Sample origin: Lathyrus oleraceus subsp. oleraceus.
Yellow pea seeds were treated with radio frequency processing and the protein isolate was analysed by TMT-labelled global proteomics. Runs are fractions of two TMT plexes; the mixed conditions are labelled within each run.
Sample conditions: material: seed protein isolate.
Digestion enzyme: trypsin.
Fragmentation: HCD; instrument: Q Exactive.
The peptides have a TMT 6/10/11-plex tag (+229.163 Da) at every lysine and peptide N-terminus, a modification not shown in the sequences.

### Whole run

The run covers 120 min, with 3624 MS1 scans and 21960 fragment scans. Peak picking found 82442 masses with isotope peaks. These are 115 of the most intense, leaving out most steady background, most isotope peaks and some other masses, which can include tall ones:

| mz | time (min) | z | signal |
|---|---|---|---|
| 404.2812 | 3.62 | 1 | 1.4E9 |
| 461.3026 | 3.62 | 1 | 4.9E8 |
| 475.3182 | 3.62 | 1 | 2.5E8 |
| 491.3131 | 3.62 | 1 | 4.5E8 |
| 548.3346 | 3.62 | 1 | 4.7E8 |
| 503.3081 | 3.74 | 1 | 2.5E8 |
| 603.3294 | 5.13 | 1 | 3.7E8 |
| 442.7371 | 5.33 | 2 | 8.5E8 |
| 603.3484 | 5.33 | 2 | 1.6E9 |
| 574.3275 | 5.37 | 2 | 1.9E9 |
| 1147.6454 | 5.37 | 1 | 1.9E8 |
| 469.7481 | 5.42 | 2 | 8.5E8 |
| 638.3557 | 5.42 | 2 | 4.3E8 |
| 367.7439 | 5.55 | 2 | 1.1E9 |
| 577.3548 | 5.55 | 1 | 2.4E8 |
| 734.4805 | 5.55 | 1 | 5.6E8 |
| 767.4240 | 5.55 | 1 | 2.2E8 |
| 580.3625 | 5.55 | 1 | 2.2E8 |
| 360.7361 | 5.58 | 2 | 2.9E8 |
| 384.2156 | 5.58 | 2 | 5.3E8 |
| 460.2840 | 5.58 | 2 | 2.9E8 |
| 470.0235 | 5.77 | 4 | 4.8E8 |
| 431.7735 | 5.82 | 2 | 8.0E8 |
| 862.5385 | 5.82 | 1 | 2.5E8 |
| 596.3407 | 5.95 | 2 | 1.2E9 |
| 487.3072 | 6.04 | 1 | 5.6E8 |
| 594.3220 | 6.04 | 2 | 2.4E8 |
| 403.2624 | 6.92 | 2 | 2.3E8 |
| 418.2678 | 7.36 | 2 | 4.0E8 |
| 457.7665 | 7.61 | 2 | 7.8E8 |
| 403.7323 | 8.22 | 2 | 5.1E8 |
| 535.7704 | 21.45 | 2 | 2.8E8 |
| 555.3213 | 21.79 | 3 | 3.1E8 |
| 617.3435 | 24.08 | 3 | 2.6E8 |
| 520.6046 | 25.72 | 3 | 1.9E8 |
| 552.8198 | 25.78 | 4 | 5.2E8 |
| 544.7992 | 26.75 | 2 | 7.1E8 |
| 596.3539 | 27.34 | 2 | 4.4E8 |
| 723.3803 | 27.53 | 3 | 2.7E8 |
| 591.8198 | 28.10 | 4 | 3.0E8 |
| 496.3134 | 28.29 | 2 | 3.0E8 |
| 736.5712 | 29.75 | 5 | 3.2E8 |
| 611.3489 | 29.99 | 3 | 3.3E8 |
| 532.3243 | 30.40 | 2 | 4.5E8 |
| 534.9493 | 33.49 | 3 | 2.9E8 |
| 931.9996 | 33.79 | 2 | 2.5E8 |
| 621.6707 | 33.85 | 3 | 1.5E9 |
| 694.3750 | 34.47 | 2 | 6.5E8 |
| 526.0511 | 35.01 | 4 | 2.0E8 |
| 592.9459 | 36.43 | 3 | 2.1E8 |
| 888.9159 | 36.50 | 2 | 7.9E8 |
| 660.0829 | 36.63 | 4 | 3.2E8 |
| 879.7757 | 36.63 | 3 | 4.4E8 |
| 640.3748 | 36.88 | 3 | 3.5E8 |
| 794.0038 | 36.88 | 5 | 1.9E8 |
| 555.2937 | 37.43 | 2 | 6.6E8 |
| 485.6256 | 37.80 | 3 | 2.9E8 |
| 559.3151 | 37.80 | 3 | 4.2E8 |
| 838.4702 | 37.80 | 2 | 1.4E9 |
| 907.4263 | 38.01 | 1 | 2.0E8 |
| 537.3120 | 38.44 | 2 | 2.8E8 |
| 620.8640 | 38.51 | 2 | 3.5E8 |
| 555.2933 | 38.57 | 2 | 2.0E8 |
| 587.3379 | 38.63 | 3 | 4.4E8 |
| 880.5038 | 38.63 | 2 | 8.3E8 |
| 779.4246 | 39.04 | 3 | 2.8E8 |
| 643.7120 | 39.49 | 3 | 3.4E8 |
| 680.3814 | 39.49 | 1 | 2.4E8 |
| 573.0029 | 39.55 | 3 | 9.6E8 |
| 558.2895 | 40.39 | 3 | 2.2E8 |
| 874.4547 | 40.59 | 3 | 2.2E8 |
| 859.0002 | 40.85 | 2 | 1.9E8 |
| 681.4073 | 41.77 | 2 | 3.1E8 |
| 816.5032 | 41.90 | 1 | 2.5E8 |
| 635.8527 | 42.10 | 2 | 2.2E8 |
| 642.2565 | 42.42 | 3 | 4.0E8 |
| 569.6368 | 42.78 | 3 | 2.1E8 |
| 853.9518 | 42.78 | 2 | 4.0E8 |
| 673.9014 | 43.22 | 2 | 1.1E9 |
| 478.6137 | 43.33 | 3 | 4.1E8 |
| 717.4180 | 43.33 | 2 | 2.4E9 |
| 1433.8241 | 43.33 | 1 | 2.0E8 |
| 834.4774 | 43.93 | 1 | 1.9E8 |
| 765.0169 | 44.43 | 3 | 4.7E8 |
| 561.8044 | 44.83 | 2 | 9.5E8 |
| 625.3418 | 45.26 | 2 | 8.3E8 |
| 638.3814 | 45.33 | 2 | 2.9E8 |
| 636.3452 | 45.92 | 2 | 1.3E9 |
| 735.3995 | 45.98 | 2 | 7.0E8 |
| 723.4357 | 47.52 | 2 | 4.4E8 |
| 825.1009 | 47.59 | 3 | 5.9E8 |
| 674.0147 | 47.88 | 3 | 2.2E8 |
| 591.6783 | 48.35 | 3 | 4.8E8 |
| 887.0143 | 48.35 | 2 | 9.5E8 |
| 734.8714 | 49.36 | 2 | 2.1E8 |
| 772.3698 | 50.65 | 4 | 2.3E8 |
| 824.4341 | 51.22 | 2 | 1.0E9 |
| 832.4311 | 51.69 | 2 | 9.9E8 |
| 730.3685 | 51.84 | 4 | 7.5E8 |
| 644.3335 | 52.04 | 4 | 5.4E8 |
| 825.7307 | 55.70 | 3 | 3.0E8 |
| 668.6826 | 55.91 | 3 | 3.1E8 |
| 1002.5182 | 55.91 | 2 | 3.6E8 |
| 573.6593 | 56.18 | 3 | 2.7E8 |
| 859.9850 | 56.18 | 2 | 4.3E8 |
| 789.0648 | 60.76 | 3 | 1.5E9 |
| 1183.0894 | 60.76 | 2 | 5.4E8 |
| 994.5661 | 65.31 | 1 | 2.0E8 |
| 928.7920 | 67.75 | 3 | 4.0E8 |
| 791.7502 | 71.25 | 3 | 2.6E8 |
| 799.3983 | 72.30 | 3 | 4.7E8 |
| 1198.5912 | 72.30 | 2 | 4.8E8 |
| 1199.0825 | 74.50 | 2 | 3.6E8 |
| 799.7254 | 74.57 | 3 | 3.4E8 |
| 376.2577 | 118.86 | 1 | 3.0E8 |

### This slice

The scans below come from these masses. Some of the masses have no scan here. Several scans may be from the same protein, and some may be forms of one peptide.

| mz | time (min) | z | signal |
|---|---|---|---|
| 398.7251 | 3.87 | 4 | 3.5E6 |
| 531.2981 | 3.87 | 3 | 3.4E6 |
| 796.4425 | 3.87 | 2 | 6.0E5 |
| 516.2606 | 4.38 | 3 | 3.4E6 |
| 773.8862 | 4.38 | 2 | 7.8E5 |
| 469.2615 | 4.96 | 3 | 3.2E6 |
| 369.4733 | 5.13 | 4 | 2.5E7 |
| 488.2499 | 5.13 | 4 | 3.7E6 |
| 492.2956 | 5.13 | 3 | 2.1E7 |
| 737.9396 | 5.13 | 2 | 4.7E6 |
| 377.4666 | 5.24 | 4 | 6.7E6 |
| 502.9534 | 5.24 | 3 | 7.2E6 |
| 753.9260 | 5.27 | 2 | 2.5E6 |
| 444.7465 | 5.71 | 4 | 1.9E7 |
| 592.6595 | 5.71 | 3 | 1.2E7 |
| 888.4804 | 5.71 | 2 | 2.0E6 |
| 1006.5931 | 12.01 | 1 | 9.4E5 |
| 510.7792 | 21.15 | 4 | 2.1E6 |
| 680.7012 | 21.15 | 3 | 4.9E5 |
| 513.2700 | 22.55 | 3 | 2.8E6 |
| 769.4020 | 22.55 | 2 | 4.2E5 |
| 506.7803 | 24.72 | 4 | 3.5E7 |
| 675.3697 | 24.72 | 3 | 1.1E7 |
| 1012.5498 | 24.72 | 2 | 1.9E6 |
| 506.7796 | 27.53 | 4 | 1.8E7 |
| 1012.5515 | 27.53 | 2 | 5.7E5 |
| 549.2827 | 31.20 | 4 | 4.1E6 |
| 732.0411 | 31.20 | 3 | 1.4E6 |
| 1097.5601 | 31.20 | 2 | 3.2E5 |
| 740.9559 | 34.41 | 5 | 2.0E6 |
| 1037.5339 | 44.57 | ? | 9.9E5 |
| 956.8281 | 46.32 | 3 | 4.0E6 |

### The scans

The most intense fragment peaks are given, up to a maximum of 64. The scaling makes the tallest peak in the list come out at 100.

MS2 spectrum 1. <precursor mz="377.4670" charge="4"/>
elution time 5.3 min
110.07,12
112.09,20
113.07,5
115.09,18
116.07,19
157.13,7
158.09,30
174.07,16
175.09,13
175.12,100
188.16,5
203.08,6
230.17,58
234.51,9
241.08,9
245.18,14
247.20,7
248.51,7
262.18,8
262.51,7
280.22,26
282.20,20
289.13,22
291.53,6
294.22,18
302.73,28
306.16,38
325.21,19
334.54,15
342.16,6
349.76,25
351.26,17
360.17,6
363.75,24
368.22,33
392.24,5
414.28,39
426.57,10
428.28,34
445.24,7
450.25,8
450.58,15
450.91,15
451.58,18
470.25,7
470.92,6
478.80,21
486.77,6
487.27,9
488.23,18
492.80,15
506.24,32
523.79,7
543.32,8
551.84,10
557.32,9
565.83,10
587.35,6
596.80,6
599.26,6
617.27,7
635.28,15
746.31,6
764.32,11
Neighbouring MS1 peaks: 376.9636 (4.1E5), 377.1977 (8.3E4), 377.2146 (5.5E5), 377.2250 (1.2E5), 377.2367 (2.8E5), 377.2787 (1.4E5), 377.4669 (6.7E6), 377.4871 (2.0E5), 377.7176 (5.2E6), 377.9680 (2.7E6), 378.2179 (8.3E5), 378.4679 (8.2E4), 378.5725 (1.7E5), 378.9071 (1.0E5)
Putative peptide: KREEEAMR, probability 99%
Source protein: Cupin type-1 domain-containing protein (KIW84_024656, A0A9D5BCZ9)
Fragment annotation: 175.12 y1; 306.16 y2; 506.24 y4; 635.28 y5; 764.32 y6; 294.22 b1^2+; 248.51 b2^3+; 291.53 b3^3+; 334.54 b4^3+; 565.83 b5^2+; 158.09 y1-NH3; 289.13 y2-NH3; 360.17 y3-NH3; 488.23 y4-H2O; 617.27 y5-H2O; 746.31 y6-H2O; 363.75 b2-NH3^2+; 428.28 b3-NH3^2+; 492.80 b4-NH3^2+; 557.32 b5-NH3^2+; 175.09 internal AM-CO; 203.08 internal AM; 112.09 immonium R-NH3; 230.17 intact tag

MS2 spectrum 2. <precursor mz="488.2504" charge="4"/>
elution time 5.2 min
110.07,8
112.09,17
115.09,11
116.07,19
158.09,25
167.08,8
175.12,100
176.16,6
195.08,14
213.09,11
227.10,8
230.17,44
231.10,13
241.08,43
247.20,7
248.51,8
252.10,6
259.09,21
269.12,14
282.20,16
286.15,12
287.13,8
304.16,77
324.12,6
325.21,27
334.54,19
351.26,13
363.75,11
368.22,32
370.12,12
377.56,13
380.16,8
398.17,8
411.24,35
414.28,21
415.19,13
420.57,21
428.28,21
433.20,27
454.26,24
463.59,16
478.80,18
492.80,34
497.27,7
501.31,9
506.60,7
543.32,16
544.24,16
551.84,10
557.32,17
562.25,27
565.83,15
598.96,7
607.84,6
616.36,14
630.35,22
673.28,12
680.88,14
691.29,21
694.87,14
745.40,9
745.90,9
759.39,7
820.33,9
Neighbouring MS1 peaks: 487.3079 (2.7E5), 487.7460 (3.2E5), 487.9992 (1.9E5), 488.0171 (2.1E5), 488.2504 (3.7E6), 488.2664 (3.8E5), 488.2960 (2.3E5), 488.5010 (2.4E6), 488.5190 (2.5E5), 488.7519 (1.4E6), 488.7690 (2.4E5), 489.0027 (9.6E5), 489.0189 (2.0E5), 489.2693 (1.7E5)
Putative peptide: KREEEEEEEER, probability 99%
Source protein: Cupin type-1 domain-containing protein (KIW84_024656, A0A9D5BCZ9)
Fragment annotation: 175.12 y1; 304.16 y2; 433.20 y3; 562.25 y4; 691.29 y5; 820.33 y6; 248.51 b2^3+; 501.31 b4^2+; 334.54 b4^3+; 565.83 b5^2+; 377.56 b5^3+; 630.35 b6^2+; 420.57 b6^3+; 694.87 b7^2+; 463.59 b7^3+; 759.39 b8^2+; 506.60 b8^3+; 158.09 y1-NH3; 286.15 y2-H2O; 287.13 y2-NH3; 415.19 y3-H2O; 544.24 y4-H2O; 673.28 y5-H2O; 363.75 b2-NH3^2+; 428.28 b3-NH3^2+; 492.80 b4-NH3^2+; 557.32 b5-NH3^2+; 231.10 internal EE-CO; 241.08 internal EE-H2O; 259.09 internal EE; 112.09 immonium R-NH3; 230.17 intact tag

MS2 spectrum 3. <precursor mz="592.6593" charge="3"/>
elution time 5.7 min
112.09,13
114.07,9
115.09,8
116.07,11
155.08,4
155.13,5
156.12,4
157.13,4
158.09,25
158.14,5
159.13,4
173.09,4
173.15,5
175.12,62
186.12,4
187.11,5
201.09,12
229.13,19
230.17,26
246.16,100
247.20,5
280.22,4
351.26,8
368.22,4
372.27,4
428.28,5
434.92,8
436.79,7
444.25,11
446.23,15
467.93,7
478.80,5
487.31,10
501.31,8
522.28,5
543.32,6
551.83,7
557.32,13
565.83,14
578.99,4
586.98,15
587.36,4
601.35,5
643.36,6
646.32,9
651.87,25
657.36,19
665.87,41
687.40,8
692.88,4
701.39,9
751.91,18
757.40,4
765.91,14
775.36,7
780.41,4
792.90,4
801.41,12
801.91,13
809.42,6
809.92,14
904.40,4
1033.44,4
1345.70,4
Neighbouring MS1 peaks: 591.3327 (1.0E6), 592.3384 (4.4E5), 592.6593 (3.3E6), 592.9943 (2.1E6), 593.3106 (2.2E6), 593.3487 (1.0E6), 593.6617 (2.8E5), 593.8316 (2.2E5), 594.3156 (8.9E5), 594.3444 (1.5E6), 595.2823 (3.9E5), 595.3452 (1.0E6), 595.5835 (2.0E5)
Putative peptide: KREEEAEAEAR, probability 99%
Source protein: Cupin type-1 domain-containing protein (KIW84_024656, A0A9D5BCZ9)
Fragment annotation: 175.12 y1; 246.16 y2; 446.23 y4; 646.32 y6; 775.36 y7; 904.40 y8; 1033.44 y9; 372.27 b2^2+; 436.79 b3^2+; 501.31 b4^2+; 565.83 b5^2+; 601.35 b6^2+; 665.87 b7^2+; 701.39 b8^2+; 765.91 b9^2+; 158.09 y1-NH3; 229.13 y2-NH3; 428.28 b3-NH3^2+; 557.32 b5-NH3^2+; 657.36 b7-NH3^2+; 692.88 b8-NH3^2+; 757.40 b9-NH3^2+; 586.98 parent-NH3^3+; 173.09 internal EA-CO; 201.09 internal EA; 112.09 immonium R-NH3; 230.17 intact tag

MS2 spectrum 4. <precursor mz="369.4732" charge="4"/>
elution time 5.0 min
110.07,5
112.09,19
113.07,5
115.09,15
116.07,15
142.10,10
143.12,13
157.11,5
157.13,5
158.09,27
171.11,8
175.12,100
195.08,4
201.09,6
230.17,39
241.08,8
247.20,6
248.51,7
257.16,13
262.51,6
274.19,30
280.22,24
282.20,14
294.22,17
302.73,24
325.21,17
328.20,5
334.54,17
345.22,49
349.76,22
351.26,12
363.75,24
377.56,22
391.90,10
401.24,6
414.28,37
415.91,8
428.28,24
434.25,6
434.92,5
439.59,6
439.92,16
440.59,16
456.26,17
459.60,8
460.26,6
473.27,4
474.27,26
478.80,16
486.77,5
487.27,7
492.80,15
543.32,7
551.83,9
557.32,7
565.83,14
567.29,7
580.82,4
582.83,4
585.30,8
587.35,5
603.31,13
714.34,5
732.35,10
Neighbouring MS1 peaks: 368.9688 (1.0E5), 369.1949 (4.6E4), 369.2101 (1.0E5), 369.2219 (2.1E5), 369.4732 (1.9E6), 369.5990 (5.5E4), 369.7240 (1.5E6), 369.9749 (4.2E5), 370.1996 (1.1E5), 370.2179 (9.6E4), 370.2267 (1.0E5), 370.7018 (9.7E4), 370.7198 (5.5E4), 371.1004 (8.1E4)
Putative peptide: KREEEAVR, probability 99%
Source protein: Cupin type-1 domain-containing protein (KIW84_024656, A0A9D5BCZ9)
Fragment annotation: 175.12 y1; 274.19 y2; 345.22 y3; 474.27 y4; 603.31 y5; 732.35 y6; 294.22 b1^2+; 248.51 b2^3+; 334.54 b4^3+; 565.83 b5^2+; 377.56 b5^3+; 401.24 b6^3+; 157.11 y1-H2O; 158.09 y1-NH3; 257.16 y2-NH3; 328.20 y3-NH3; 456.26 y4-H2O; 585.30 y5-H2O; 714.34 y6-H2O; 363.75 b2-NH3^2+; 428.28 b3-NH3^2+; 492.80 b4-NH3^2+; 557.32 b5-NH3^2+; 143.12 internal AV-CO; 171.11 internal AV; 201.09 internal EA; 112.09 immonium R-NH3; 230.17 intact tag

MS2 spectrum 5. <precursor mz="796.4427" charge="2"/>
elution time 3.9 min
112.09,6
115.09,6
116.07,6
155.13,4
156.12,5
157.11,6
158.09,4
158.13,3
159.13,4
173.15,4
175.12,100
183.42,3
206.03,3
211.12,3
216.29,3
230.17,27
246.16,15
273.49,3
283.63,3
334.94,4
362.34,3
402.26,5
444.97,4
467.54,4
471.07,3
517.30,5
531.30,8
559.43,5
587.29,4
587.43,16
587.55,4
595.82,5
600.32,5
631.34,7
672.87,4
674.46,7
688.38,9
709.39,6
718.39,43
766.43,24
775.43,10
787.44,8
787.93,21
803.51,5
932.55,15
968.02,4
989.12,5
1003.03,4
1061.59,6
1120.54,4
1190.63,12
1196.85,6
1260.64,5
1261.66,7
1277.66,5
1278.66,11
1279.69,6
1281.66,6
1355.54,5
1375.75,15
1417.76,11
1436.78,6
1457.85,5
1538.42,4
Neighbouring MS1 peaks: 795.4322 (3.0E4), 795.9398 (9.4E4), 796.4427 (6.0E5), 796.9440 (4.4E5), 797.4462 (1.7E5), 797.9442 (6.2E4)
Putative peptide: KSEEEEARR, probability 99%
Source protein: Cupin type-1 domain-containing protein (KIW84_024656, A0A9D5BCZ9)
Fragment annotation: 175.12 y1; 402.26 y3; 531.30 y4; 587.43 b1; 674.46 b2; 803.51 b3; 932.55 b4; 1061.59 b5; 1190.63 b6; 595.82 b6^2+; 1261.66 b7; 631.34 b7^2+; 1417.76 b8; 709.39 b8^2+; 157.11 y1-H2O; 158.09 y1-NH3; 559.43 a1; 787.44 parent-H2O^2+; 787.93 parent-NH3^2+; 112.09 immonium R-NH3; 230.17 intact tag

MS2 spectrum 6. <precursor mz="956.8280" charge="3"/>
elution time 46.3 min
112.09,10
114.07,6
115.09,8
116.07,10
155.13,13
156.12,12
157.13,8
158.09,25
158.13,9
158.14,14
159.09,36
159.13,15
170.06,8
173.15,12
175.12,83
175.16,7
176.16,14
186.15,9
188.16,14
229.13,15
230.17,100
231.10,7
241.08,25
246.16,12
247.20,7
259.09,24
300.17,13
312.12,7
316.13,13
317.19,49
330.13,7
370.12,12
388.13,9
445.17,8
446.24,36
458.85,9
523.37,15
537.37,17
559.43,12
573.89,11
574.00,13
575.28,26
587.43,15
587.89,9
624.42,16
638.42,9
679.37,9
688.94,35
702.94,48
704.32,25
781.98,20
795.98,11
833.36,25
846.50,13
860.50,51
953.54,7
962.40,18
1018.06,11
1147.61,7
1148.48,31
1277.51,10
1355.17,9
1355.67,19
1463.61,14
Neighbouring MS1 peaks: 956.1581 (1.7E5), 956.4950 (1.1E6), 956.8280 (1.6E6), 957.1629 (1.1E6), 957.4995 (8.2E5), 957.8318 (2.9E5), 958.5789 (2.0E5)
Putative peptide: KKETTEWEWEEEEEAAR isolated at M+1, probability 99%
Source protein: Cupin type-1 domain-containing protein (KIW84_024656, A0A9D5BCZ9)
Fragment annotation: 175.12 y1; 246.16 y2; 317.19 y3; 446.24 y4; 575.28 y5; 704.32 y6; 833.36 y7; 962.40 y8; 1148.48 y9; 1463.61 y11; 587.43 b1; 537.37 b3^2+; 587.89 b4^2+; 638.42 b5^2+; 702.94 b6^2+; 795.98 b7^2+; 860.50 b8^2+; 953.54 b9^2+; 1018.06 b10^2+; 158.09 y1-NH3; 229.13 y2-NH3; 300.17 y3-NH3; 559.43 a1; 231.10 internal ET; 241.08 internal EE-H2O; 259.09 internal EE; 312.12 internal EEA-H2O; 316.13 internal EW; 330.13 internal EEA; 370.12 internal EEE-H2O; 388.13 internal EEE; 445.17 internal EWE; 112.09 immonium R-NH3; 159.09 immonium W; 230.17 intact tag

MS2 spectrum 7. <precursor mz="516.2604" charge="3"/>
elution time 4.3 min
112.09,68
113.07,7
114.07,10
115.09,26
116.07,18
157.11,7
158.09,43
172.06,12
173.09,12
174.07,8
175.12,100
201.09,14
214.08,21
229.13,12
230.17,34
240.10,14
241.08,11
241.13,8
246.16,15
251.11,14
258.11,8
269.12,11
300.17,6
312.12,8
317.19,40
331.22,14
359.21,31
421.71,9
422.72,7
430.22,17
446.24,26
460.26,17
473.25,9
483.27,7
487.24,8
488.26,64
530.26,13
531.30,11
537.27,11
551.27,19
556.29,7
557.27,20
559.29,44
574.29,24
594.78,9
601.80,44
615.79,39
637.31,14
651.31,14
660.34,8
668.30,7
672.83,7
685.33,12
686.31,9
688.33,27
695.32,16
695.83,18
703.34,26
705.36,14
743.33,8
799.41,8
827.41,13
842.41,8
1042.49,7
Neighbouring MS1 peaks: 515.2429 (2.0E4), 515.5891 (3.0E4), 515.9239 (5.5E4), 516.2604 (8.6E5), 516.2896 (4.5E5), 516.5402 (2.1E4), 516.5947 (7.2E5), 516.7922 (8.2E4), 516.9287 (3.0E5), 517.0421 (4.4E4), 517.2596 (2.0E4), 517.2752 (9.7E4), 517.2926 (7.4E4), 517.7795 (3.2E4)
Putative peptide: EEAEREQEAAR, probability 99%
Source protein: Cupin type-1 domain-containing protein (KIW84_024656, A0A9D5BCZ9)
Fragment annotation: 175.12 y1; 246.16 y2; 317.19 y3; 446.24 y4; 574.29 y5; 703.34 y6; 430.22 y7^2+; 530.26 y9^2+; 594.78 y10^2+; 359.21 b1; 488.26 b2; 559.29 b3; 688.33 b4; 422.72 b5^2+; 487.24 b6^2+; 551.27 b7^2+; 615.79 b8^2+; 651.31 b9^2+; 157.11 y1-H2O; 158.09 y1-NH3; 229.13 y2-NH3; 300.17 y3-NH3; 556.29 y5-H2O; 557.27 y5-NH3; 685.33 y6-H2O; 686.31 y6-NH3; 842.41 y7-NH3; 421.71 y7-NH3^2+; 1042.49 y9-NH3; 827.41 b5-NH3; 331.22 a1; 460.26 a2; 531.30 a3; 660.34 a4; 173.09 internal EA-CO; 201.09 internal EA; 240.10 internal EQ-H2O; 258.11 internal EQ; 112.09 immonium R-NH3; 230.17 intact tag

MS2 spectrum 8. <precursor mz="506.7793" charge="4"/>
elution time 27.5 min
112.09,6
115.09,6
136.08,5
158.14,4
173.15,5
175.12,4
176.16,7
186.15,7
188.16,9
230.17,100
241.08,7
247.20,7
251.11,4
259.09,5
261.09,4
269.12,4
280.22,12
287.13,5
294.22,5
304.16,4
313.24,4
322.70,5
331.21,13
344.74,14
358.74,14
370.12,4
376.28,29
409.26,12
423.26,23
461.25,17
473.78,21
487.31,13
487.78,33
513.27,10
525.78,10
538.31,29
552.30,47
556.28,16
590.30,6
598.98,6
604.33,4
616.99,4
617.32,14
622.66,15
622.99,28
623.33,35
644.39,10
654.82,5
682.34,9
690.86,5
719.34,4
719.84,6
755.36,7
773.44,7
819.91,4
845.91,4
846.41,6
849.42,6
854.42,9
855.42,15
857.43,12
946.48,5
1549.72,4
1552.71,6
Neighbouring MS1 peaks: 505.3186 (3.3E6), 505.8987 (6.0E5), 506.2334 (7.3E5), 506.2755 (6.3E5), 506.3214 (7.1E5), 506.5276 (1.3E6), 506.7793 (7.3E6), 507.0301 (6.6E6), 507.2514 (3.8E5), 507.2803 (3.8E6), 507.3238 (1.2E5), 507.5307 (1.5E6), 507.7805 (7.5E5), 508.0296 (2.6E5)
Putative peptide: KEEEEMEREK, probability 99%
Source protein: Cupin type-1 domain-containing protein (KIW84_024656, A0A9D5BCZ9)
Fragment annotation: 376.28 y1; 331.21 y3^2+; 461.25 y5^2+; 525.78 y6^2+; 590.30 y7^2+; 654.82 y8^2+; 719.34 y9^2+; 294.22 b1^2+; 358.74 b2^2+; 423.26 b3^2+; 487.78 b4^2+; 552.30 b5^2+; 682.34 b7^2+; 487.31 y2-H2O; 644.39 y3-NH3; 322.70 y3-NH3^2+; 773.44 y4-NH3; 112.09 immonium R-NH3; 230.17 intact tag; 719.84 y9^2+ iso1

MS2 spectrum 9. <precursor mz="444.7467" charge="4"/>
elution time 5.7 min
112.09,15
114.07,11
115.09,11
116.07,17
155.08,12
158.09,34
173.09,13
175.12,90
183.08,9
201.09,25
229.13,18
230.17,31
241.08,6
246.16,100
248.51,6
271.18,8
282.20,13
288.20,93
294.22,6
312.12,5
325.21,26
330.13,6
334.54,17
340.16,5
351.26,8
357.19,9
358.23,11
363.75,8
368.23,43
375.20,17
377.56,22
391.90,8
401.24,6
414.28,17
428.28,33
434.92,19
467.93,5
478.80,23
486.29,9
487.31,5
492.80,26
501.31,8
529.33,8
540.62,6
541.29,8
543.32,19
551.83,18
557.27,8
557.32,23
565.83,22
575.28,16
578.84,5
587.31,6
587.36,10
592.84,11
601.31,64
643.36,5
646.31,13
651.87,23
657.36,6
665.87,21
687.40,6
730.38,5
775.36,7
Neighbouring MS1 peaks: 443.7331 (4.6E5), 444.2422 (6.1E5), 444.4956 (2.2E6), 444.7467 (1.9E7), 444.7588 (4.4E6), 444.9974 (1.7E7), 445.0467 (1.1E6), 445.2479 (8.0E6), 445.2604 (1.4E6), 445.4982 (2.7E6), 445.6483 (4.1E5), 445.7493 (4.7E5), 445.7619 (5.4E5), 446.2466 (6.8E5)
Same neutral mass as scan 3, at another charge and at about the same time. The peaks in common include scan 3's b4^2+, b5^2+, b7^2+, y1, y2, y6 and y7.
Putative peptide: KREEEAEAEAR, probability 99%
Source protein: Cupin type-1 domain-containing protein (KIW84_024656, A0A9D5BCZ9)
Fragment annotation: 175.12 y1; 246.16 y2; 375.20 y3; 575.28 y5; 646.31 y6; 775.36 y7; 294.22 b1^2+; 248.51 b2^3+; 501.31 b4^2+; 334.54 b4^3+; 565.83 b5^2+; 377.56 b5^3+; 401.24 b6^3+; 665.87 b7^2+; 467.93 b8^3+; 158.09 y1-NH3; 229.13 y2-NH3; 357.19 y3-H2O; 557.27 y5-H2O; 363.75 b2-NH3^2+; 428.28 b3-NH3^2+; 492.80 b4-NH3^2+; 557.32 b5-NH3^2+; 592.84 b6-NH3^2+; 657.36 b7-NH3^2+; 173.09 internal EA-CO; 183.08 internal EA-H2O; 201.09 internal EA; 312.12 internal EEA-H2O; 330.13 internal EEA; 112.09 immonium R-NH3; 230.17 intact tag

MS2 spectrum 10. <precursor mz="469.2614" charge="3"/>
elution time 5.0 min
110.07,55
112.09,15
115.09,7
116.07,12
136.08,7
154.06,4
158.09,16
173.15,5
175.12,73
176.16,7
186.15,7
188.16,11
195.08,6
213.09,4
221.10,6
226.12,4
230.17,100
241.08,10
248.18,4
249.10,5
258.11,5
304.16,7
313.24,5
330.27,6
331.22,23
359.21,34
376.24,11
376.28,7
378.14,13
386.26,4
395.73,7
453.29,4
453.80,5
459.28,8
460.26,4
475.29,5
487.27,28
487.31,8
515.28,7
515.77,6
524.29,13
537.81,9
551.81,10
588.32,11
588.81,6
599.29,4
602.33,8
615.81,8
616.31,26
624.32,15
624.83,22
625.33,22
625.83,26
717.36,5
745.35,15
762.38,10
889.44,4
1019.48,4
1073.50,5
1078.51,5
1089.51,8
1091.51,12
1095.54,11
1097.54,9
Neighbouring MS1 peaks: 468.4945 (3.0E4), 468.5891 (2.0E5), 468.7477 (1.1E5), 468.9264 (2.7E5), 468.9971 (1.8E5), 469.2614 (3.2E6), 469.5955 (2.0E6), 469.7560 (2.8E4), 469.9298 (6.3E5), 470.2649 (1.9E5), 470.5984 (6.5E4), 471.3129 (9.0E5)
Putative peptide: EQEEKER, probability 99%
Source protein: Cupin type-1 domain-containing protein (KIW84_024656, A0A9D5BCZ9)
Fragment annotation: 175.12 y1; 304.16 y2; 331.22 y3^2+; 395.73 y4^2+; 460.26 y5^2+; 524.29 y6^2+; 359.21 b1; 487.27 b2; 616.31 b3; 745.35 b4; 551.81 b5^2+; 158.09 y1-NH3; 515.28 y6-H2O^2+; 515.77 y6-NH3^2+; 599.29 b3-NH3; 459.28 a2; 588.32 a3; 717.36 a4; 112.09 immonium R-NH3; 230.17 intact tag

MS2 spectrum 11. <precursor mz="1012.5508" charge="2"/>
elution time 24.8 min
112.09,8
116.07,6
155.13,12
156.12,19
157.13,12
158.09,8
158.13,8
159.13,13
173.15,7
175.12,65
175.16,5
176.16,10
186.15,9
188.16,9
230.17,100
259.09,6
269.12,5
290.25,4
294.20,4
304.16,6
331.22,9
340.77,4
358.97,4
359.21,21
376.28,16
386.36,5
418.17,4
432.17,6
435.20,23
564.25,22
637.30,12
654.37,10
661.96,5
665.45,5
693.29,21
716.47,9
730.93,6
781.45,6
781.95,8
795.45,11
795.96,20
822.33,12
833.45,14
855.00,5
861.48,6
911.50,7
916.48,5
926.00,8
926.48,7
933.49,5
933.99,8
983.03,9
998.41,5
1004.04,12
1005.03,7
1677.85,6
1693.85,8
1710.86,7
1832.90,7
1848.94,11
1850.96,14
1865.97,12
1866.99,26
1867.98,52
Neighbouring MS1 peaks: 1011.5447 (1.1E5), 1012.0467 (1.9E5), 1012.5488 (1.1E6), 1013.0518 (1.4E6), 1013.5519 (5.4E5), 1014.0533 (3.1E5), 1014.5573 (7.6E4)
Putative peptide: EKKEEEEMER, probability 99%
Source protein: Cupin type-1 domain-containing protein (KIW84_024656, A0A9D5BCZ9)
Fragment annotation: 175.12 y1; 304.16 y2; 435.20 y3; 564.25 y4; 693.29 y5; 822.33 y6; 833.45 y9^2+; 359.21 b1; 716.47 b2; 730.93 b6^2+; 795.45 b7^2+; 158.09 y1-NH3; 418.17 y3-NH3; 331.22 a1; 1004.04 parent-NH3^2+; 112.09 immonium R-NH3; 230.17 intact tag; 795.96 b7^2+ iso1

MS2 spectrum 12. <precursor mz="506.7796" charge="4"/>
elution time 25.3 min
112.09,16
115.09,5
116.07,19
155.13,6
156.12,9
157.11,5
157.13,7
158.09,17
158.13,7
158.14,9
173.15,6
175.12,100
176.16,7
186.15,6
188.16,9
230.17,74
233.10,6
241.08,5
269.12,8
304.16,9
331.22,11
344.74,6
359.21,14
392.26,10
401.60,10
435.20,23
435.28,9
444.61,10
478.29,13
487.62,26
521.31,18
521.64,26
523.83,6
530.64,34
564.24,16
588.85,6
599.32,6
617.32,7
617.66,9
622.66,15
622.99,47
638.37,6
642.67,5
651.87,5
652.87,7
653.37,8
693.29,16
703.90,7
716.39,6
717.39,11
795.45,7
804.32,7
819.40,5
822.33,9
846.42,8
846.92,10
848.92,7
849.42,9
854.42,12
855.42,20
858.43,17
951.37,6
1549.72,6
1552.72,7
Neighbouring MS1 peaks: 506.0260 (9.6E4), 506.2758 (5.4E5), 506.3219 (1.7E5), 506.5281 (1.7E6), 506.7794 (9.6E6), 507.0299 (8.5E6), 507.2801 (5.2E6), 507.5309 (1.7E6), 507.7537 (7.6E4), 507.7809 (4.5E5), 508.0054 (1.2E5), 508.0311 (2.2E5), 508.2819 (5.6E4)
Same neutral mass as scan 11, in a different charge state. Recurring here: scan 11's b1, b7^2+, y1, y2, y3, y4, y5 and y6.
Putative peptide: EKKEEEEMER, probability 99%
Source protein: Cupin type-1 domain-containing protein (KIW84_024656, A0A9D5BCZ9)
Fragment annotation: 175.12 y1; 304.16 y2; 435.20 y3; 564.24 y4; 693.29 y5; 822.33 y6; 951.37 y7; 359.21 b1; 401.60 b4^3+; 444.61 b5^3+; 487.62 b6^3+; 795.45 b7^2+; 530.64 b7^3+; 157.11 y1-H2O; 158.09 y1-NH3; 804.32 y6-H2O; 331.22 a1; 112.09 immonium R-NH3; 230.17 intact tag

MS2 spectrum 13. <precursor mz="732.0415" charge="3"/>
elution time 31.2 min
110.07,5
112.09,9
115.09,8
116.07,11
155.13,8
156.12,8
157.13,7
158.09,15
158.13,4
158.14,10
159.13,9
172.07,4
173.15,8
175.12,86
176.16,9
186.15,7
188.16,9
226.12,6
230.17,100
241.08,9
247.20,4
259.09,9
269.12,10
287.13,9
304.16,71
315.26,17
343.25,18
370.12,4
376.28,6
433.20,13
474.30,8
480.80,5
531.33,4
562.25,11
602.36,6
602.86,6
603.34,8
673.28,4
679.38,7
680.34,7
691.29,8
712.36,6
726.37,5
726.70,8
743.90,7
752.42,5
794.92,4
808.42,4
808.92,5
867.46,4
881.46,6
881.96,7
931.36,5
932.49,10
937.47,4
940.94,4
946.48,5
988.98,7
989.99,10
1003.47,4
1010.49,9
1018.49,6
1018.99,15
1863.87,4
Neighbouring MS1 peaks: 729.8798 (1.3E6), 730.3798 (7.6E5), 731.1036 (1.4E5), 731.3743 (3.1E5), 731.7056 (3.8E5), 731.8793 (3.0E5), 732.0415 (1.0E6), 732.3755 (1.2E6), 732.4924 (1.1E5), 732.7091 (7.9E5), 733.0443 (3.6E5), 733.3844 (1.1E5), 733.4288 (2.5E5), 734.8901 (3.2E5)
Putative peptide: LMEKEREEEEEER, probability 99%
Source protein: Cupin type-1 domain-containing protein (KIW84_024656, A0A9D5BCZ9)
Fragment annotation: 175.12 y1; 304.16 y2; 433.20 y3; 562.25 y4; 691.29 y5; 343.25 b1; 474.30 b2; 603.34 b3; 480.80 b4^2+; 752.42 b8^2+; 881.46 b10^2+; 158.09 y1-NH3; 287.13 y2-NH3; 673.28 y5-H2O; 931.36 y7-H2O; 679.38 b7-NH3^2+; 743.90 b8-NH3^2+; 808.42 b9-NH3^2+; 937.47 b11-NH3^2+; 315.26 a1; 726.37 parent-NH3^3+; 241.08 internal EE-H2O; 259.09 internal EE; 112.09 immonium R-NH3; 230.17 intact tag; 726.70 parent-NH3^3+ iso1; 808.92 b9-NH3^2+ iso1; 881.96 b10^2+ iso1

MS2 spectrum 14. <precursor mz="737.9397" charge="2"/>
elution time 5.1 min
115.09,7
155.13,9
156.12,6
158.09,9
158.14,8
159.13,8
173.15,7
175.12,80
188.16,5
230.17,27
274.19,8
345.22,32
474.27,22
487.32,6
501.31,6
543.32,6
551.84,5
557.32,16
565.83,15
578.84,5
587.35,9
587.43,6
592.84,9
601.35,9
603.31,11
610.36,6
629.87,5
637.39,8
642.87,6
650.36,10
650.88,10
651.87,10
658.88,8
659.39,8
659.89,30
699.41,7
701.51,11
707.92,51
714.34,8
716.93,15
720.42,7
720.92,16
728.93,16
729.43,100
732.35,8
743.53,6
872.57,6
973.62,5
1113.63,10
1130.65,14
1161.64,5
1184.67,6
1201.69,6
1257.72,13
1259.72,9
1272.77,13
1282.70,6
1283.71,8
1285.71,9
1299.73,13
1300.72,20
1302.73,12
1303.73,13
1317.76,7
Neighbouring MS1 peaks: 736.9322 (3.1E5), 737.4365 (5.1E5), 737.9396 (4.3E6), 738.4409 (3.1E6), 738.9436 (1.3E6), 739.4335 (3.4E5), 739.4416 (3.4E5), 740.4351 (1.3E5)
The same neutral mass as scan 4, at another charge and at about the same time. The peaks in common include scan 4's b5^2+, y1, y2, y3, y4, y5 and y6.
Putative peptide: KREEEAVR, probability 99%
Source protein: Cupin type-1 domain-containing protein (KIW84_024656, A0A9D5BCZ9)
Fragment annotation: 175.12 y1; 274.19 y2; 345.22 y3; 474.27 y4; 603.31 y5; 732.35 y6; 587.43 b1; 743.53 b2; 872.57 b3; 501.31 b4^2+; 1130.65 b5; 565.83 b5^2+; 1201.69 b6; 601.35 b6^2+; 158.09 y1-NH3; 714.34 y6-H2O; 1113.63 b5-NH3; 557.32 b5-NH3^2+; 1184.67 b6-NH3; 592.84 b6-NH3^2+; 728.93 parent-H2O^2+; 729.43 parent-NH3^2+; 230.17 intact tag

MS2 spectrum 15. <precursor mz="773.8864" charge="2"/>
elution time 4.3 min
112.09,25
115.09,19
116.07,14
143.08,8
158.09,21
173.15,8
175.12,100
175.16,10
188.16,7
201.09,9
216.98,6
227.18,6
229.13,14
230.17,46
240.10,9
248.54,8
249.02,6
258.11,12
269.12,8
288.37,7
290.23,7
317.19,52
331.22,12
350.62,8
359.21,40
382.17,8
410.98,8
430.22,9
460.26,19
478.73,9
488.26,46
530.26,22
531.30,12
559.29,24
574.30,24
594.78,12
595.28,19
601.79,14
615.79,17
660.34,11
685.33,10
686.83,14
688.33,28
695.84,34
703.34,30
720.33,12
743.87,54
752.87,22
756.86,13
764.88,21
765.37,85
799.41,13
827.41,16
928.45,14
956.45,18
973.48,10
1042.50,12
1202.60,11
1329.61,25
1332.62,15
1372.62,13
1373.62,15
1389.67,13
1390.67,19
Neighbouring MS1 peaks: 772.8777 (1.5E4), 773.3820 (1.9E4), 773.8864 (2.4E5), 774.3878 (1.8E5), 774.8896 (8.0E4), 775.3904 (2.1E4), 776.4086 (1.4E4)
Same neutral mass as scan 7, in a different charge state and at about the same time. The peaks in common include scan 7's b8^2+, y1, y3, y5, y6, y7^2+, y9^2+ and y10^2+.
Putative peptide: EEAEREQEAAR, probability 99%
Source protein: Cupin type-1 domain-containing protein (KIW84_024656, A0A9D5BCZ9)
Fragment annotation: 175.12 y1; 317.19 y3; 574.30 y5; 703.34 y6; 430.22 y7^2+; 530.26 y9^2+; 594.78 y10^2+; 359.21 b1; 488.26 b2; 559.29 b3; 688.33 b4; 973.48 b6; 615.79 b8^2+; 686.83 b10^2+; 158.09 y1-NH3; 229.13 y2-NH3; 685.33 y6-H2O; 1042.50 y9-NH3; 827.41 b5-NH3; 956.45 b6-NH3; 478.73 b6-NH3^2+; 331.22 a1; 460.26 a2; 531.30 a3; 660.34 a4; 764.88 parent-H2O^2+; 765.37 parent-NH3^2+; 115.09 internal AA-CO; 143.08 internal AA; 201.09 internal EA; 240.10 internal EQ-H2O; 258.11 internal EQ; 112.09 immonium R-NH3; 230.17 intact tag

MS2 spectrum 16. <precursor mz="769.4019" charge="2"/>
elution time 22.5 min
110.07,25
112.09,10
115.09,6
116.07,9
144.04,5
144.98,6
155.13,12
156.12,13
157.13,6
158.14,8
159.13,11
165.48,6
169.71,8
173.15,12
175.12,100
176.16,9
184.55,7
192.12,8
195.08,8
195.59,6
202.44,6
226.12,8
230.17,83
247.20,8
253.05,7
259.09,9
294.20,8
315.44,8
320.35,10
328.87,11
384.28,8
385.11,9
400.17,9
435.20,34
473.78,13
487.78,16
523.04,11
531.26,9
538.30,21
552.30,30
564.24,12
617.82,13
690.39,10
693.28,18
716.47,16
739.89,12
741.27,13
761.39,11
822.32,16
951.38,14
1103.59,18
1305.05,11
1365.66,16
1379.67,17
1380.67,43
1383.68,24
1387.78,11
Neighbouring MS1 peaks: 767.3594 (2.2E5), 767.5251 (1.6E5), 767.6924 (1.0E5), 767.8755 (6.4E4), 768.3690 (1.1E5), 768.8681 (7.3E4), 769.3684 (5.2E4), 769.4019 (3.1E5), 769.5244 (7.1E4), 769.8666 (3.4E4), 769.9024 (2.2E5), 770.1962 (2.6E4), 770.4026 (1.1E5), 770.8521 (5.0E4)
Compared with scan 11, the neutral mass is about 486.30 Da lighter. The peaks in common include that scan's y1, y3, y4, y5 and y6. Shifted by that mass, divided by the ion's charge: scan 11's b6^2+ to 487.78 (b4^2+ here), b7^2+ to 552.30 (b5^2+ here).
Putative peptide: KEEEEMER, probability 99%
Source protein: Cupin type-1 domain-containing protein (KIW84_024656, A0A9D5BCZ9)
Fragment annotation: 175.12 y1; 435.20 y3; 564.24 y4; 693.28 y5; 822.32 y6; 951.38 y7; 716.47 b2; 487.78 b4^2+; 1103.59 b5; 552.30 b5^2+; 617.82 b6^2+; 112.09 immonium R-NH3; 230.17 intact tag

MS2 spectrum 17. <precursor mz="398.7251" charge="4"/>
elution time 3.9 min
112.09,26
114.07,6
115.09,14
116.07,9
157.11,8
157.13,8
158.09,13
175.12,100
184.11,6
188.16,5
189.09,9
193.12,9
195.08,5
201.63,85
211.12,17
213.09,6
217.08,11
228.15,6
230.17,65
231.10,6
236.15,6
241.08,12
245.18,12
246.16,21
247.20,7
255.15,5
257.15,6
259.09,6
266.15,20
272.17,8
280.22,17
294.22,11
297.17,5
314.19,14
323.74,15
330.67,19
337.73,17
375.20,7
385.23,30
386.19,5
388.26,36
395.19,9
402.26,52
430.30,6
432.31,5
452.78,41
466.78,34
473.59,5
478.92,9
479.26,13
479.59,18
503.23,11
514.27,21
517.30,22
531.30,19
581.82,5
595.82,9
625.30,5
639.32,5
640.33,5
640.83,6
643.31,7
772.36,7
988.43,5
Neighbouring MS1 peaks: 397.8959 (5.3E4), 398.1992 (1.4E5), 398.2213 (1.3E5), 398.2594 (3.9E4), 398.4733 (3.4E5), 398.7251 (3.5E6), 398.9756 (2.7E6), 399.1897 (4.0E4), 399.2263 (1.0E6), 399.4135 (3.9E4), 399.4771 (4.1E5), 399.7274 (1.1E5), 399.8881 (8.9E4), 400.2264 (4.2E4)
Same neutral mass as scan 5, in a different charge state and at about the same time. The peaks in common include scan 5's b6^2+, y1, y3 and y4.
Putative peptide: KSEEEEARR, probability 99%
Source protein: Cupin type-1 domain-containing protein (KIW84_024656, A0A9D5BCZ9)
Fragment annotation: 175.12 y1; 402.26 y3; 201.63 y3^2+; 531.30 y4; 266.15 y4^2+; 330.67 y5^2+; 395.19 y6^2+; 503.23 y8^2+; 294.22 b1^2+; 337.73 b2^2+; 466.78 b4^2+; 595.82 b6^2+; 157.11 y1-H2O; 158.09 y1-NH3; 314.19 y2-NH3; 385.23 y3-NH3; 193.12 y3-NH3^2+; 514.27 y4-NH3; 257.15 y4-H2O^2+; 643.31 y5-NH3; 772.36 y6-NH3; 386.19 y6-H2O^2+; 988.43 y8-NH3; 189.09 internal SE-CO; 217.08 internal SE; 228.15 internal AR; 231.10 internal EE-CO; 241.08 internal EE-H2O; 259.09 internal EE; 112.09 immonium R-NH3; 230.17 intact tag

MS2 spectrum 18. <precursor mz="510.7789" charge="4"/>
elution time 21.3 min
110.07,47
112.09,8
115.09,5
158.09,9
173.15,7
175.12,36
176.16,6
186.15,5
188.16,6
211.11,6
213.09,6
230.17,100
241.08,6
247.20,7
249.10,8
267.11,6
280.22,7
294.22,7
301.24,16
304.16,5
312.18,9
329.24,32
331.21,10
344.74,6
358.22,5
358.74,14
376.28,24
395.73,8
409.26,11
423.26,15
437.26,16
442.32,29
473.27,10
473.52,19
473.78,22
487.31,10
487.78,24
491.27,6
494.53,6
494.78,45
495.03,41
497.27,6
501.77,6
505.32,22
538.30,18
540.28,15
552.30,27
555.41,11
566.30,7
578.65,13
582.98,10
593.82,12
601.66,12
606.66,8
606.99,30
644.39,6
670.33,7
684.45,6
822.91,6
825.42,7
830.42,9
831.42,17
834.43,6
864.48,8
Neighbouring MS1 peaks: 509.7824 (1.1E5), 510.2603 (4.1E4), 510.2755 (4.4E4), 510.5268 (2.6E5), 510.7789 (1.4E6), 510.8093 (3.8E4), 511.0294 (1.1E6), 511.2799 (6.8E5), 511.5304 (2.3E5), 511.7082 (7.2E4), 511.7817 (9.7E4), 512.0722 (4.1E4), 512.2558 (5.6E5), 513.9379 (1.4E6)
Against scan 8, this peptide measures about 16.00 Da heavier. Shared peaks include that scan's b1^2+, b2^2+, b3^2+, b4^2+, b5^2+, y1 and y3^2+.
Putative peptide: KEEEEM(ox)EREK, probability 99%
Source protein: Cupin type-1 domain-containing protein (KIW84_024656, A0A9D5BCZ9)
Fragment annotation: 376.28 y1; 505.32 y2; 331.21 y3^2+; 395.73 y4^2+; 294.22 b1^2+; 358.74 b2^2+; 423.26 b3^2+; 487.78 b4^2+; 552.30 b5^2+; 487.31 y2-H2O; 644.39 y3-NH3; 494.78 parent-CH4SO^4+; 112.09 immonium R-NH3; 230.17 intact tag; 495.03 parent-CH4SO^4+ iso1

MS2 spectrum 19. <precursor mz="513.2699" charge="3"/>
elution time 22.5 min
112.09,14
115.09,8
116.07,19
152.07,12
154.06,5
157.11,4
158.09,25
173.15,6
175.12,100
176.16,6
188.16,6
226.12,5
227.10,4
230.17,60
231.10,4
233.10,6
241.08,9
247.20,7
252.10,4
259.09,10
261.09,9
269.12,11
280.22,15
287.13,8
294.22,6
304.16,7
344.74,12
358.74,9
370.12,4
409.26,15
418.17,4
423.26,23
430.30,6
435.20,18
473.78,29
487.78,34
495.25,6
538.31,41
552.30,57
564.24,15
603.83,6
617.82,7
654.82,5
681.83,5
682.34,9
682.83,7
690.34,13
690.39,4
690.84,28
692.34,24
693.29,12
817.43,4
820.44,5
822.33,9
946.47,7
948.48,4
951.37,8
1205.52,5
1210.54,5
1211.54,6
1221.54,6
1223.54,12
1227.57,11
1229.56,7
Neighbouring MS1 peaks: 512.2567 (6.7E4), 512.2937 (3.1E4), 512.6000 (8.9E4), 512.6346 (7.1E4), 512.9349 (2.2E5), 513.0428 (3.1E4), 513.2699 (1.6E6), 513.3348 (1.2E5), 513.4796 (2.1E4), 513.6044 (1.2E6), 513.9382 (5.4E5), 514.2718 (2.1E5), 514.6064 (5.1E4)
Same neutral mass as scan 16, in a different charge state and at about the same time. The peaks in common include that scan's b5^2+, b6^2+, y1, y3, y4, y5, y6 and y7.
Putative peptide: KEEEEMER, probability 99%
Source protein: Cupin type-1 domain-containing protein (KIW84_024656, A0A9D5BCZ9)
Fragment annotation: 175.12 y1; 304.16 y2; 435.20 y3; 564.24 y4; 693.29 y5; 822.33 y6; 951.37 y7; 294.22 b1^2+; 358.74 b2^2+; 423.26 b3^2+; 487.78 b4^2+; 552.30 b5^2+; 617.82 b6^2+; 682.34 b7^2+; 157.11 y1-H2O; 158.09 y1-NH3; 287.13 y2-NH3; 418.17 y3-NH3; 231.10 internal EE-CO; 233.10 internal EM-CO; 241.08 internal EE-H2O; 259.09 internal EE; 261.09 internal EM; 112.09 immonium R-NH3; 230.17 intact tag

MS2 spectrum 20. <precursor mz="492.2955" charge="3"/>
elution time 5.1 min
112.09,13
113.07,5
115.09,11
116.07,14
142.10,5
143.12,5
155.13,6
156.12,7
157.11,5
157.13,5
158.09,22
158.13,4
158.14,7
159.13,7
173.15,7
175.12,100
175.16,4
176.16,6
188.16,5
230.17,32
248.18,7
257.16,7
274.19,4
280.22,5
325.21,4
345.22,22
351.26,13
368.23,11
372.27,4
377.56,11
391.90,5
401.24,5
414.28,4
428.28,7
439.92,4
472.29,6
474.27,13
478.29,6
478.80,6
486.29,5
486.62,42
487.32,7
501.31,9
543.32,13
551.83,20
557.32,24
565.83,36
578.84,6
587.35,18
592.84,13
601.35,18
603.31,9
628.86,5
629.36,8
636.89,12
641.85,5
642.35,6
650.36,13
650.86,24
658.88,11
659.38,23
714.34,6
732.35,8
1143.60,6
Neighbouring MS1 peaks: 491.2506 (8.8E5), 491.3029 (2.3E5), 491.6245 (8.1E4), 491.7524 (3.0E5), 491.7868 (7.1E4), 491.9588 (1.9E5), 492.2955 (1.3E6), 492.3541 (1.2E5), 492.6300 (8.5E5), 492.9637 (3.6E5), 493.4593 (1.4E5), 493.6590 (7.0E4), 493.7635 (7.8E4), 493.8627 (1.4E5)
The same neutral mass as scan 14, in a different charge state and at about the same time. Recurring here: scan 14's b5^2+, b6^2+, y1, y2, y3, y4, y5 and y6.
Putative peptide: KREEEAVR, probability 99%
Source protein: Cupin type-1 domain-containing protein (KIW84_024656, A0A9D5BCZ9)
Fragment annotation: 175.12 y1; 274.19 y2; 345.22 y3; 474.27 y4; 603.31 y5; 732.35 y6; 372.27 b2^2+; 501.31 b4^2+; 565.83 b5^2+; 601.35 b6^2+; 157.11 y1-H2O; 158.09 y1-NH3; 257.16 y2-NH3; 714.34 y6-H2O; 428.28 b3-NH3^2+; 557.32 b5-NH3^2+; 592.84 b6-NH3^2+; 486.29 parent-H2O^3+; 486.62 parent-NH3^3+; 112.09 immonium R-NH3; 230.17 intact tag

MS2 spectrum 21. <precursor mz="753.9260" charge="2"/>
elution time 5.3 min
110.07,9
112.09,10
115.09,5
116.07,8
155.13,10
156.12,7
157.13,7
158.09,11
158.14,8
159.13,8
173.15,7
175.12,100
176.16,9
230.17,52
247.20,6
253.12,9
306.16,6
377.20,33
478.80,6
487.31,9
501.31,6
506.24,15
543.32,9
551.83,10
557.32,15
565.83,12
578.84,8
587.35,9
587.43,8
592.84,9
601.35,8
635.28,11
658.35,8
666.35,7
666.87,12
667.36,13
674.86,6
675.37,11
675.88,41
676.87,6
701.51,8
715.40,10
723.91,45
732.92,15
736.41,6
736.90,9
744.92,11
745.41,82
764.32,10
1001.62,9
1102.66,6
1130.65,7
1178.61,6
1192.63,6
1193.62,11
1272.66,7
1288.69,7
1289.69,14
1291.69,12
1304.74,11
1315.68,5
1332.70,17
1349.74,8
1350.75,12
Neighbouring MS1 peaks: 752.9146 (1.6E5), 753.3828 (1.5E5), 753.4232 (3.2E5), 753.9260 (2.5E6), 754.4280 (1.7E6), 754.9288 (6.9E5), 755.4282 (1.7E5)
The same neutral mass as scan 1, in a different charge state and at about the same time. Recurring here: that scan's b5^2+, y1, y2, y4, y5 and y6.
Putative peptide: KREEEAMR, probability 99%
Source protein: Cupin type-1 domain-containing protein (KIW84_024656, A0A9D5BCZ9)
Fragment annotation: 175.12 y1; 306.16 y2; 377.20 y3; 506.24 y4; 635.28 y5; 764.32 y6; 587.43 b1; 1001.62 b4; 501.31 b4^2+; 1130.65 b5; 565.83 b5^2+; 601.35 b6^2+; 666.87 b7^2+; 158.09 y1-NH3; 557.32 b5-NH3^2+; 592.84 b6-NH3^2+; 658.35 b7-NH3^2+; 1102.66 a5; 744.92 parent-H2O^2+; 745.41 parent-NH3^2+; 112.09 immonium R-NH3; 230.17 intact tag; 667.36 b7^2+ iso1

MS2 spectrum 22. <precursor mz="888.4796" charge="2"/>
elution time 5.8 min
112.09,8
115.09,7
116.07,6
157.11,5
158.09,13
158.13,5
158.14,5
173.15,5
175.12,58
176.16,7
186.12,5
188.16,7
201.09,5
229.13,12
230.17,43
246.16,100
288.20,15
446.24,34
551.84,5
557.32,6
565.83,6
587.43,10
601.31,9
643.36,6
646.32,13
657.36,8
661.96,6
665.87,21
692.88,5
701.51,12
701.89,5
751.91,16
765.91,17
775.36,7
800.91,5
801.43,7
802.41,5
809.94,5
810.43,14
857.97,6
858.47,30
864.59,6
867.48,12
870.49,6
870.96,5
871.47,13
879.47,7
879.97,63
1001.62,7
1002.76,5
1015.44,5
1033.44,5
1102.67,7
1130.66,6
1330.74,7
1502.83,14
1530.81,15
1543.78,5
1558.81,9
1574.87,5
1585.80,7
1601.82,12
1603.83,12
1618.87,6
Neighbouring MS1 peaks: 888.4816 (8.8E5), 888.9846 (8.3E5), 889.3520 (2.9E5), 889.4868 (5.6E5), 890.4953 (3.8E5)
Same neutral mass as scan 3, in a different charge state and at about the same time. Recurring here: scan 3's b7^2+, b9^2+, y1, y2, y4, y6, y7 and y9.
Putative peptide: KREEEAEAEAR, probability 90%
Source protein: Cupin type-1 domain-containing protein (KIW84_024656, A0A9D5BCZ9)
Fragment annotation: 175.12 y1; 246.16 y2; 446.24 y4; 646.32 y6; 775.36 y7; 1033.44 y9; 587.43 b1; 1001.62 b4; 1130.66 b5; 565.83 b5^2+; 1330.74 b7; 665.87 b7^2+; 1530.81 b9; 765.91 b9^2+; 801.43 b10^2+; 157.11 y1-H2O; 158.09 y1-NH3; 229.13 y2-NH3; 1015.44 y9-H2O; 557.32 b5-NH3^2+; 657.36 b7-NH3^2+; 692.88 b8-NH3^2+; 1102.67 a5; 1502.83 a9; 879.47 parent-H2O^2+; 879.97 parent-NH3^2+; 201.09 internal EA; 112.09 immonium R-NH3; 230.17 intact tag

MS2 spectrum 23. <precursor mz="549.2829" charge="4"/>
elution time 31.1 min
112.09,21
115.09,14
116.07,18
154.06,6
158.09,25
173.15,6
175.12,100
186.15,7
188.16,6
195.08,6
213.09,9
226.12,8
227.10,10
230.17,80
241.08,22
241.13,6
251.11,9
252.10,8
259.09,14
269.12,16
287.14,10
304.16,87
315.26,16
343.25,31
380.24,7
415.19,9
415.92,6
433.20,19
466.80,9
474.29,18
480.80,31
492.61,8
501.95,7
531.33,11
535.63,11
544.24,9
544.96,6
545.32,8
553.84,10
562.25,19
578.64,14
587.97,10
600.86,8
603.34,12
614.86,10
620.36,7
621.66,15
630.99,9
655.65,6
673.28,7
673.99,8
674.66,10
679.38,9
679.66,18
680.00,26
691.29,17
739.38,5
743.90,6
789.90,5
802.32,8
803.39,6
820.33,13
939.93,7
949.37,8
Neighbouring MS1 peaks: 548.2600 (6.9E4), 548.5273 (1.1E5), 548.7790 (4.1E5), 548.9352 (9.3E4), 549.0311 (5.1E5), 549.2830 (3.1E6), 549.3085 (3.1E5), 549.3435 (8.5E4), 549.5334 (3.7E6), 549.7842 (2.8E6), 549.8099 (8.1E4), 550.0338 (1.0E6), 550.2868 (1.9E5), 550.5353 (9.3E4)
Same neutral mass as scan 13, in a different charge state and at about the same time. Recurring here: scan 13's b2, b3, b4^2+, y1, y2, y3, y4 and y5.
Putative peptide: LMEKEREEEEEER, probability 99%
Source protein: Cupin type-1 domain-containing protein (KIW84_024656, A0A9D5BCZ9)
Fragment annotation: 175.12 y1; 304.16 y2; 433.20 y3; 562.25 y4; 691.29 y5; 820.33 y6; 949.37 y7; 343.25 b1; 474.29 b2; 603.34 b3; 480.80 b4^2+; 545.32 b5^2+; 415.92 b6^3+; 501.95 b8^3+; 544.96 b9^3+; 587.97 b10^3+; 630.99 b11^3+; 158.09 y1-NH3; 287.14 y2-NH3; 415.19 y3-H2O; 544.24 y4-H2O; 673.28 y5-H2O; 802.32 y6-H2O; 614.86 b6-NH3^2+; 679.38 b7-NH3^2+; 743.90 b8-NH3^2+; 315.26 a1; 241.08 internal EE-H2O; 259.09 internal EE; 112.09 immonium R-NH3; 230.17 intact tag

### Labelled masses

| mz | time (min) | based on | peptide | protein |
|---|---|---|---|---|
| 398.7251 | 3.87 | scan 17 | KSEEEEARR | Cupin type-1 domain-containing protein (A0A9D5BCZ9) |
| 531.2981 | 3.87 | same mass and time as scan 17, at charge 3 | KSEEEEARR | Cupin type-1 domain-containing protein (A0A9D5BCZ9) |
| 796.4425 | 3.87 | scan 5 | KSEEEEARR | Cupin type-1 domain-containing protein (A0A9D5BCZ9) |
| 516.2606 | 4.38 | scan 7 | EEAEREQEAAR | Cupin type-1 domain-containing protein (A0A9D5BCZ9) |
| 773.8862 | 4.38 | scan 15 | EEAEREQEAAR | Cupin type-1 domain-containing protein (A0A9D5BCZ9) |
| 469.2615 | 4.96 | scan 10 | EQEEKER | Cupin type-1 domain-containing protein (A0A9D5BCZ9) |
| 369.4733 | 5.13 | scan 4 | KREEEAVR | Cupin type-1 domain-containing protein (A0A9D5BCZ9) |
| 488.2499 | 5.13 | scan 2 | KREEEEEEEER | Cupin type-1 domain-containing protein (A0A9D5BCZ9) |
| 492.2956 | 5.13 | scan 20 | KREEEAVR | Cupin type-1 domain-containing protein (A0A9D5BCZ9) |
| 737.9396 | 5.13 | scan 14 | KREEEAVR | Cupin type-1 domain-containing protein (A0A9D5BCZ9) |
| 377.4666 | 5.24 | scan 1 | KREEEAMR | Cupin type-1 domain-containing protein (A0A9D5BCZ9) |
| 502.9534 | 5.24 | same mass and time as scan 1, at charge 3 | KREEEAMR | Cupin type-1 domain-containing protein (A0A9D5BCZ9) |
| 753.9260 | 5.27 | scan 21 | KREEEAMR | Cupin type-1 domain-containing protein (A0A9D5BCZ9) |
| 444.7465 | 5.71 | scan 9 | KREEEAEAEAR | Cupin type-1 domain-containing protein (A0A9D5BCZ9) |
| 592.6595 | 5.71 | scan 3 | KREEEAEAEAR | Cupin type-1 domain-containing protein (A0A9D5BCZ9) |
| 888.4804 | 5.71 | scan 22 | KREEEAEAEAR | Cupin type-1 domain-containing protein (A0A9D5BCZ9) |
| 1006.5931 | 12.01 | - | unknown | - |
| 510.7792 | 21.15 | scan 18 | KEEEEM(ox)EREK | Cupin type-1 domain-containing protein (A0A9D5BCZ9) |
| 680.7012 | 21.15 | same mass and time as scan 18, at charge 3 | KEEEEM(ox)EREK | Cupin type-1 domain-containing protein (A0A9D5BCZ9) |
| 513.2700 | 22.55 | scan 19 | KEEEEMER | Cupin type-1 domain-containing protein (A0A9D5BCZ9) |
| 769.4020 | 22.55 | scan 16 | KEEEEMER | Cupin type-1 domain-containing protein (A0A9D5BCZ9) |
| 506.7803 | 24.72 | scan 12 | EKKEEEEMER | Cupin type-1 domain-containing protein (A0A9D5BCZ9) |
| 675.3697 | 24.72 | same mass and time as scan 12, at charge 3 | EKKEEEEMER | Cupin type-1 domain-containing protein (A0A9D5BCZ9) |
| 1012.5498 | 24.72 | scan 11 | EKKEEEEMER | Cupin type-1 domain-containing protein (A0A9D5BCZ9) |
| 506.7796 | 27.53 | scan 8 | KEEEEMEREK | Cupin type-1 domain-containing protein (A0A9D5BCZ9) |
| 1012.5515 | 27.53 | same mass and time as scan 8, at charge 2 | KEEEEMEREK | Cupin type-1 domain-containing protein (A0A9D5BCZ9) |
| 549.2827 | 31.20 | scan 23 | LMEKEREEEEEER | Cupin type-1 domain-containing protein (A0A9D5BCZ9) |
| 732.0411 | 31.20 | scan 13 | LMEKEREEEEEER | Cupin type-1 domain-containing protein (A0A9D5BCZ9) |
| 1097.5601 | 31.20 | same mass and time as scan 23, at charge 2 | LMEKEREEEEEER | Cupin type-1 domain-containing protein (A0A9D5BCZ9) |
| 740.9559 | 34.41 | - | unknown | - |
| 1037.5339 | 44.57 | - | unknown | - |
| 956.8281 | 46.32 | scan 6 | KKETTEWEWEEEEEAAR isolated at M+1 | Cupin type-1 domain-containing protein (A0A9D5BCZ9) |

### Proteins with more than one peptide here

- Scans 1, 2, 3, 4, 5, 6, 7, 8, 9, 10, 11, 12, 13, 14, 15, 16, 17, 18, 19, 20, 21, 22 and 23: 12 peptides of Cupin type-1 domain-containing protein (KIW84_024656, A0A9D5BCZ9). These scans cover residues 422-434, 457-463, 467-486, 556-563, 566-576, 584-591, 696-706, 727-738 and 776-792 of its 822 residues.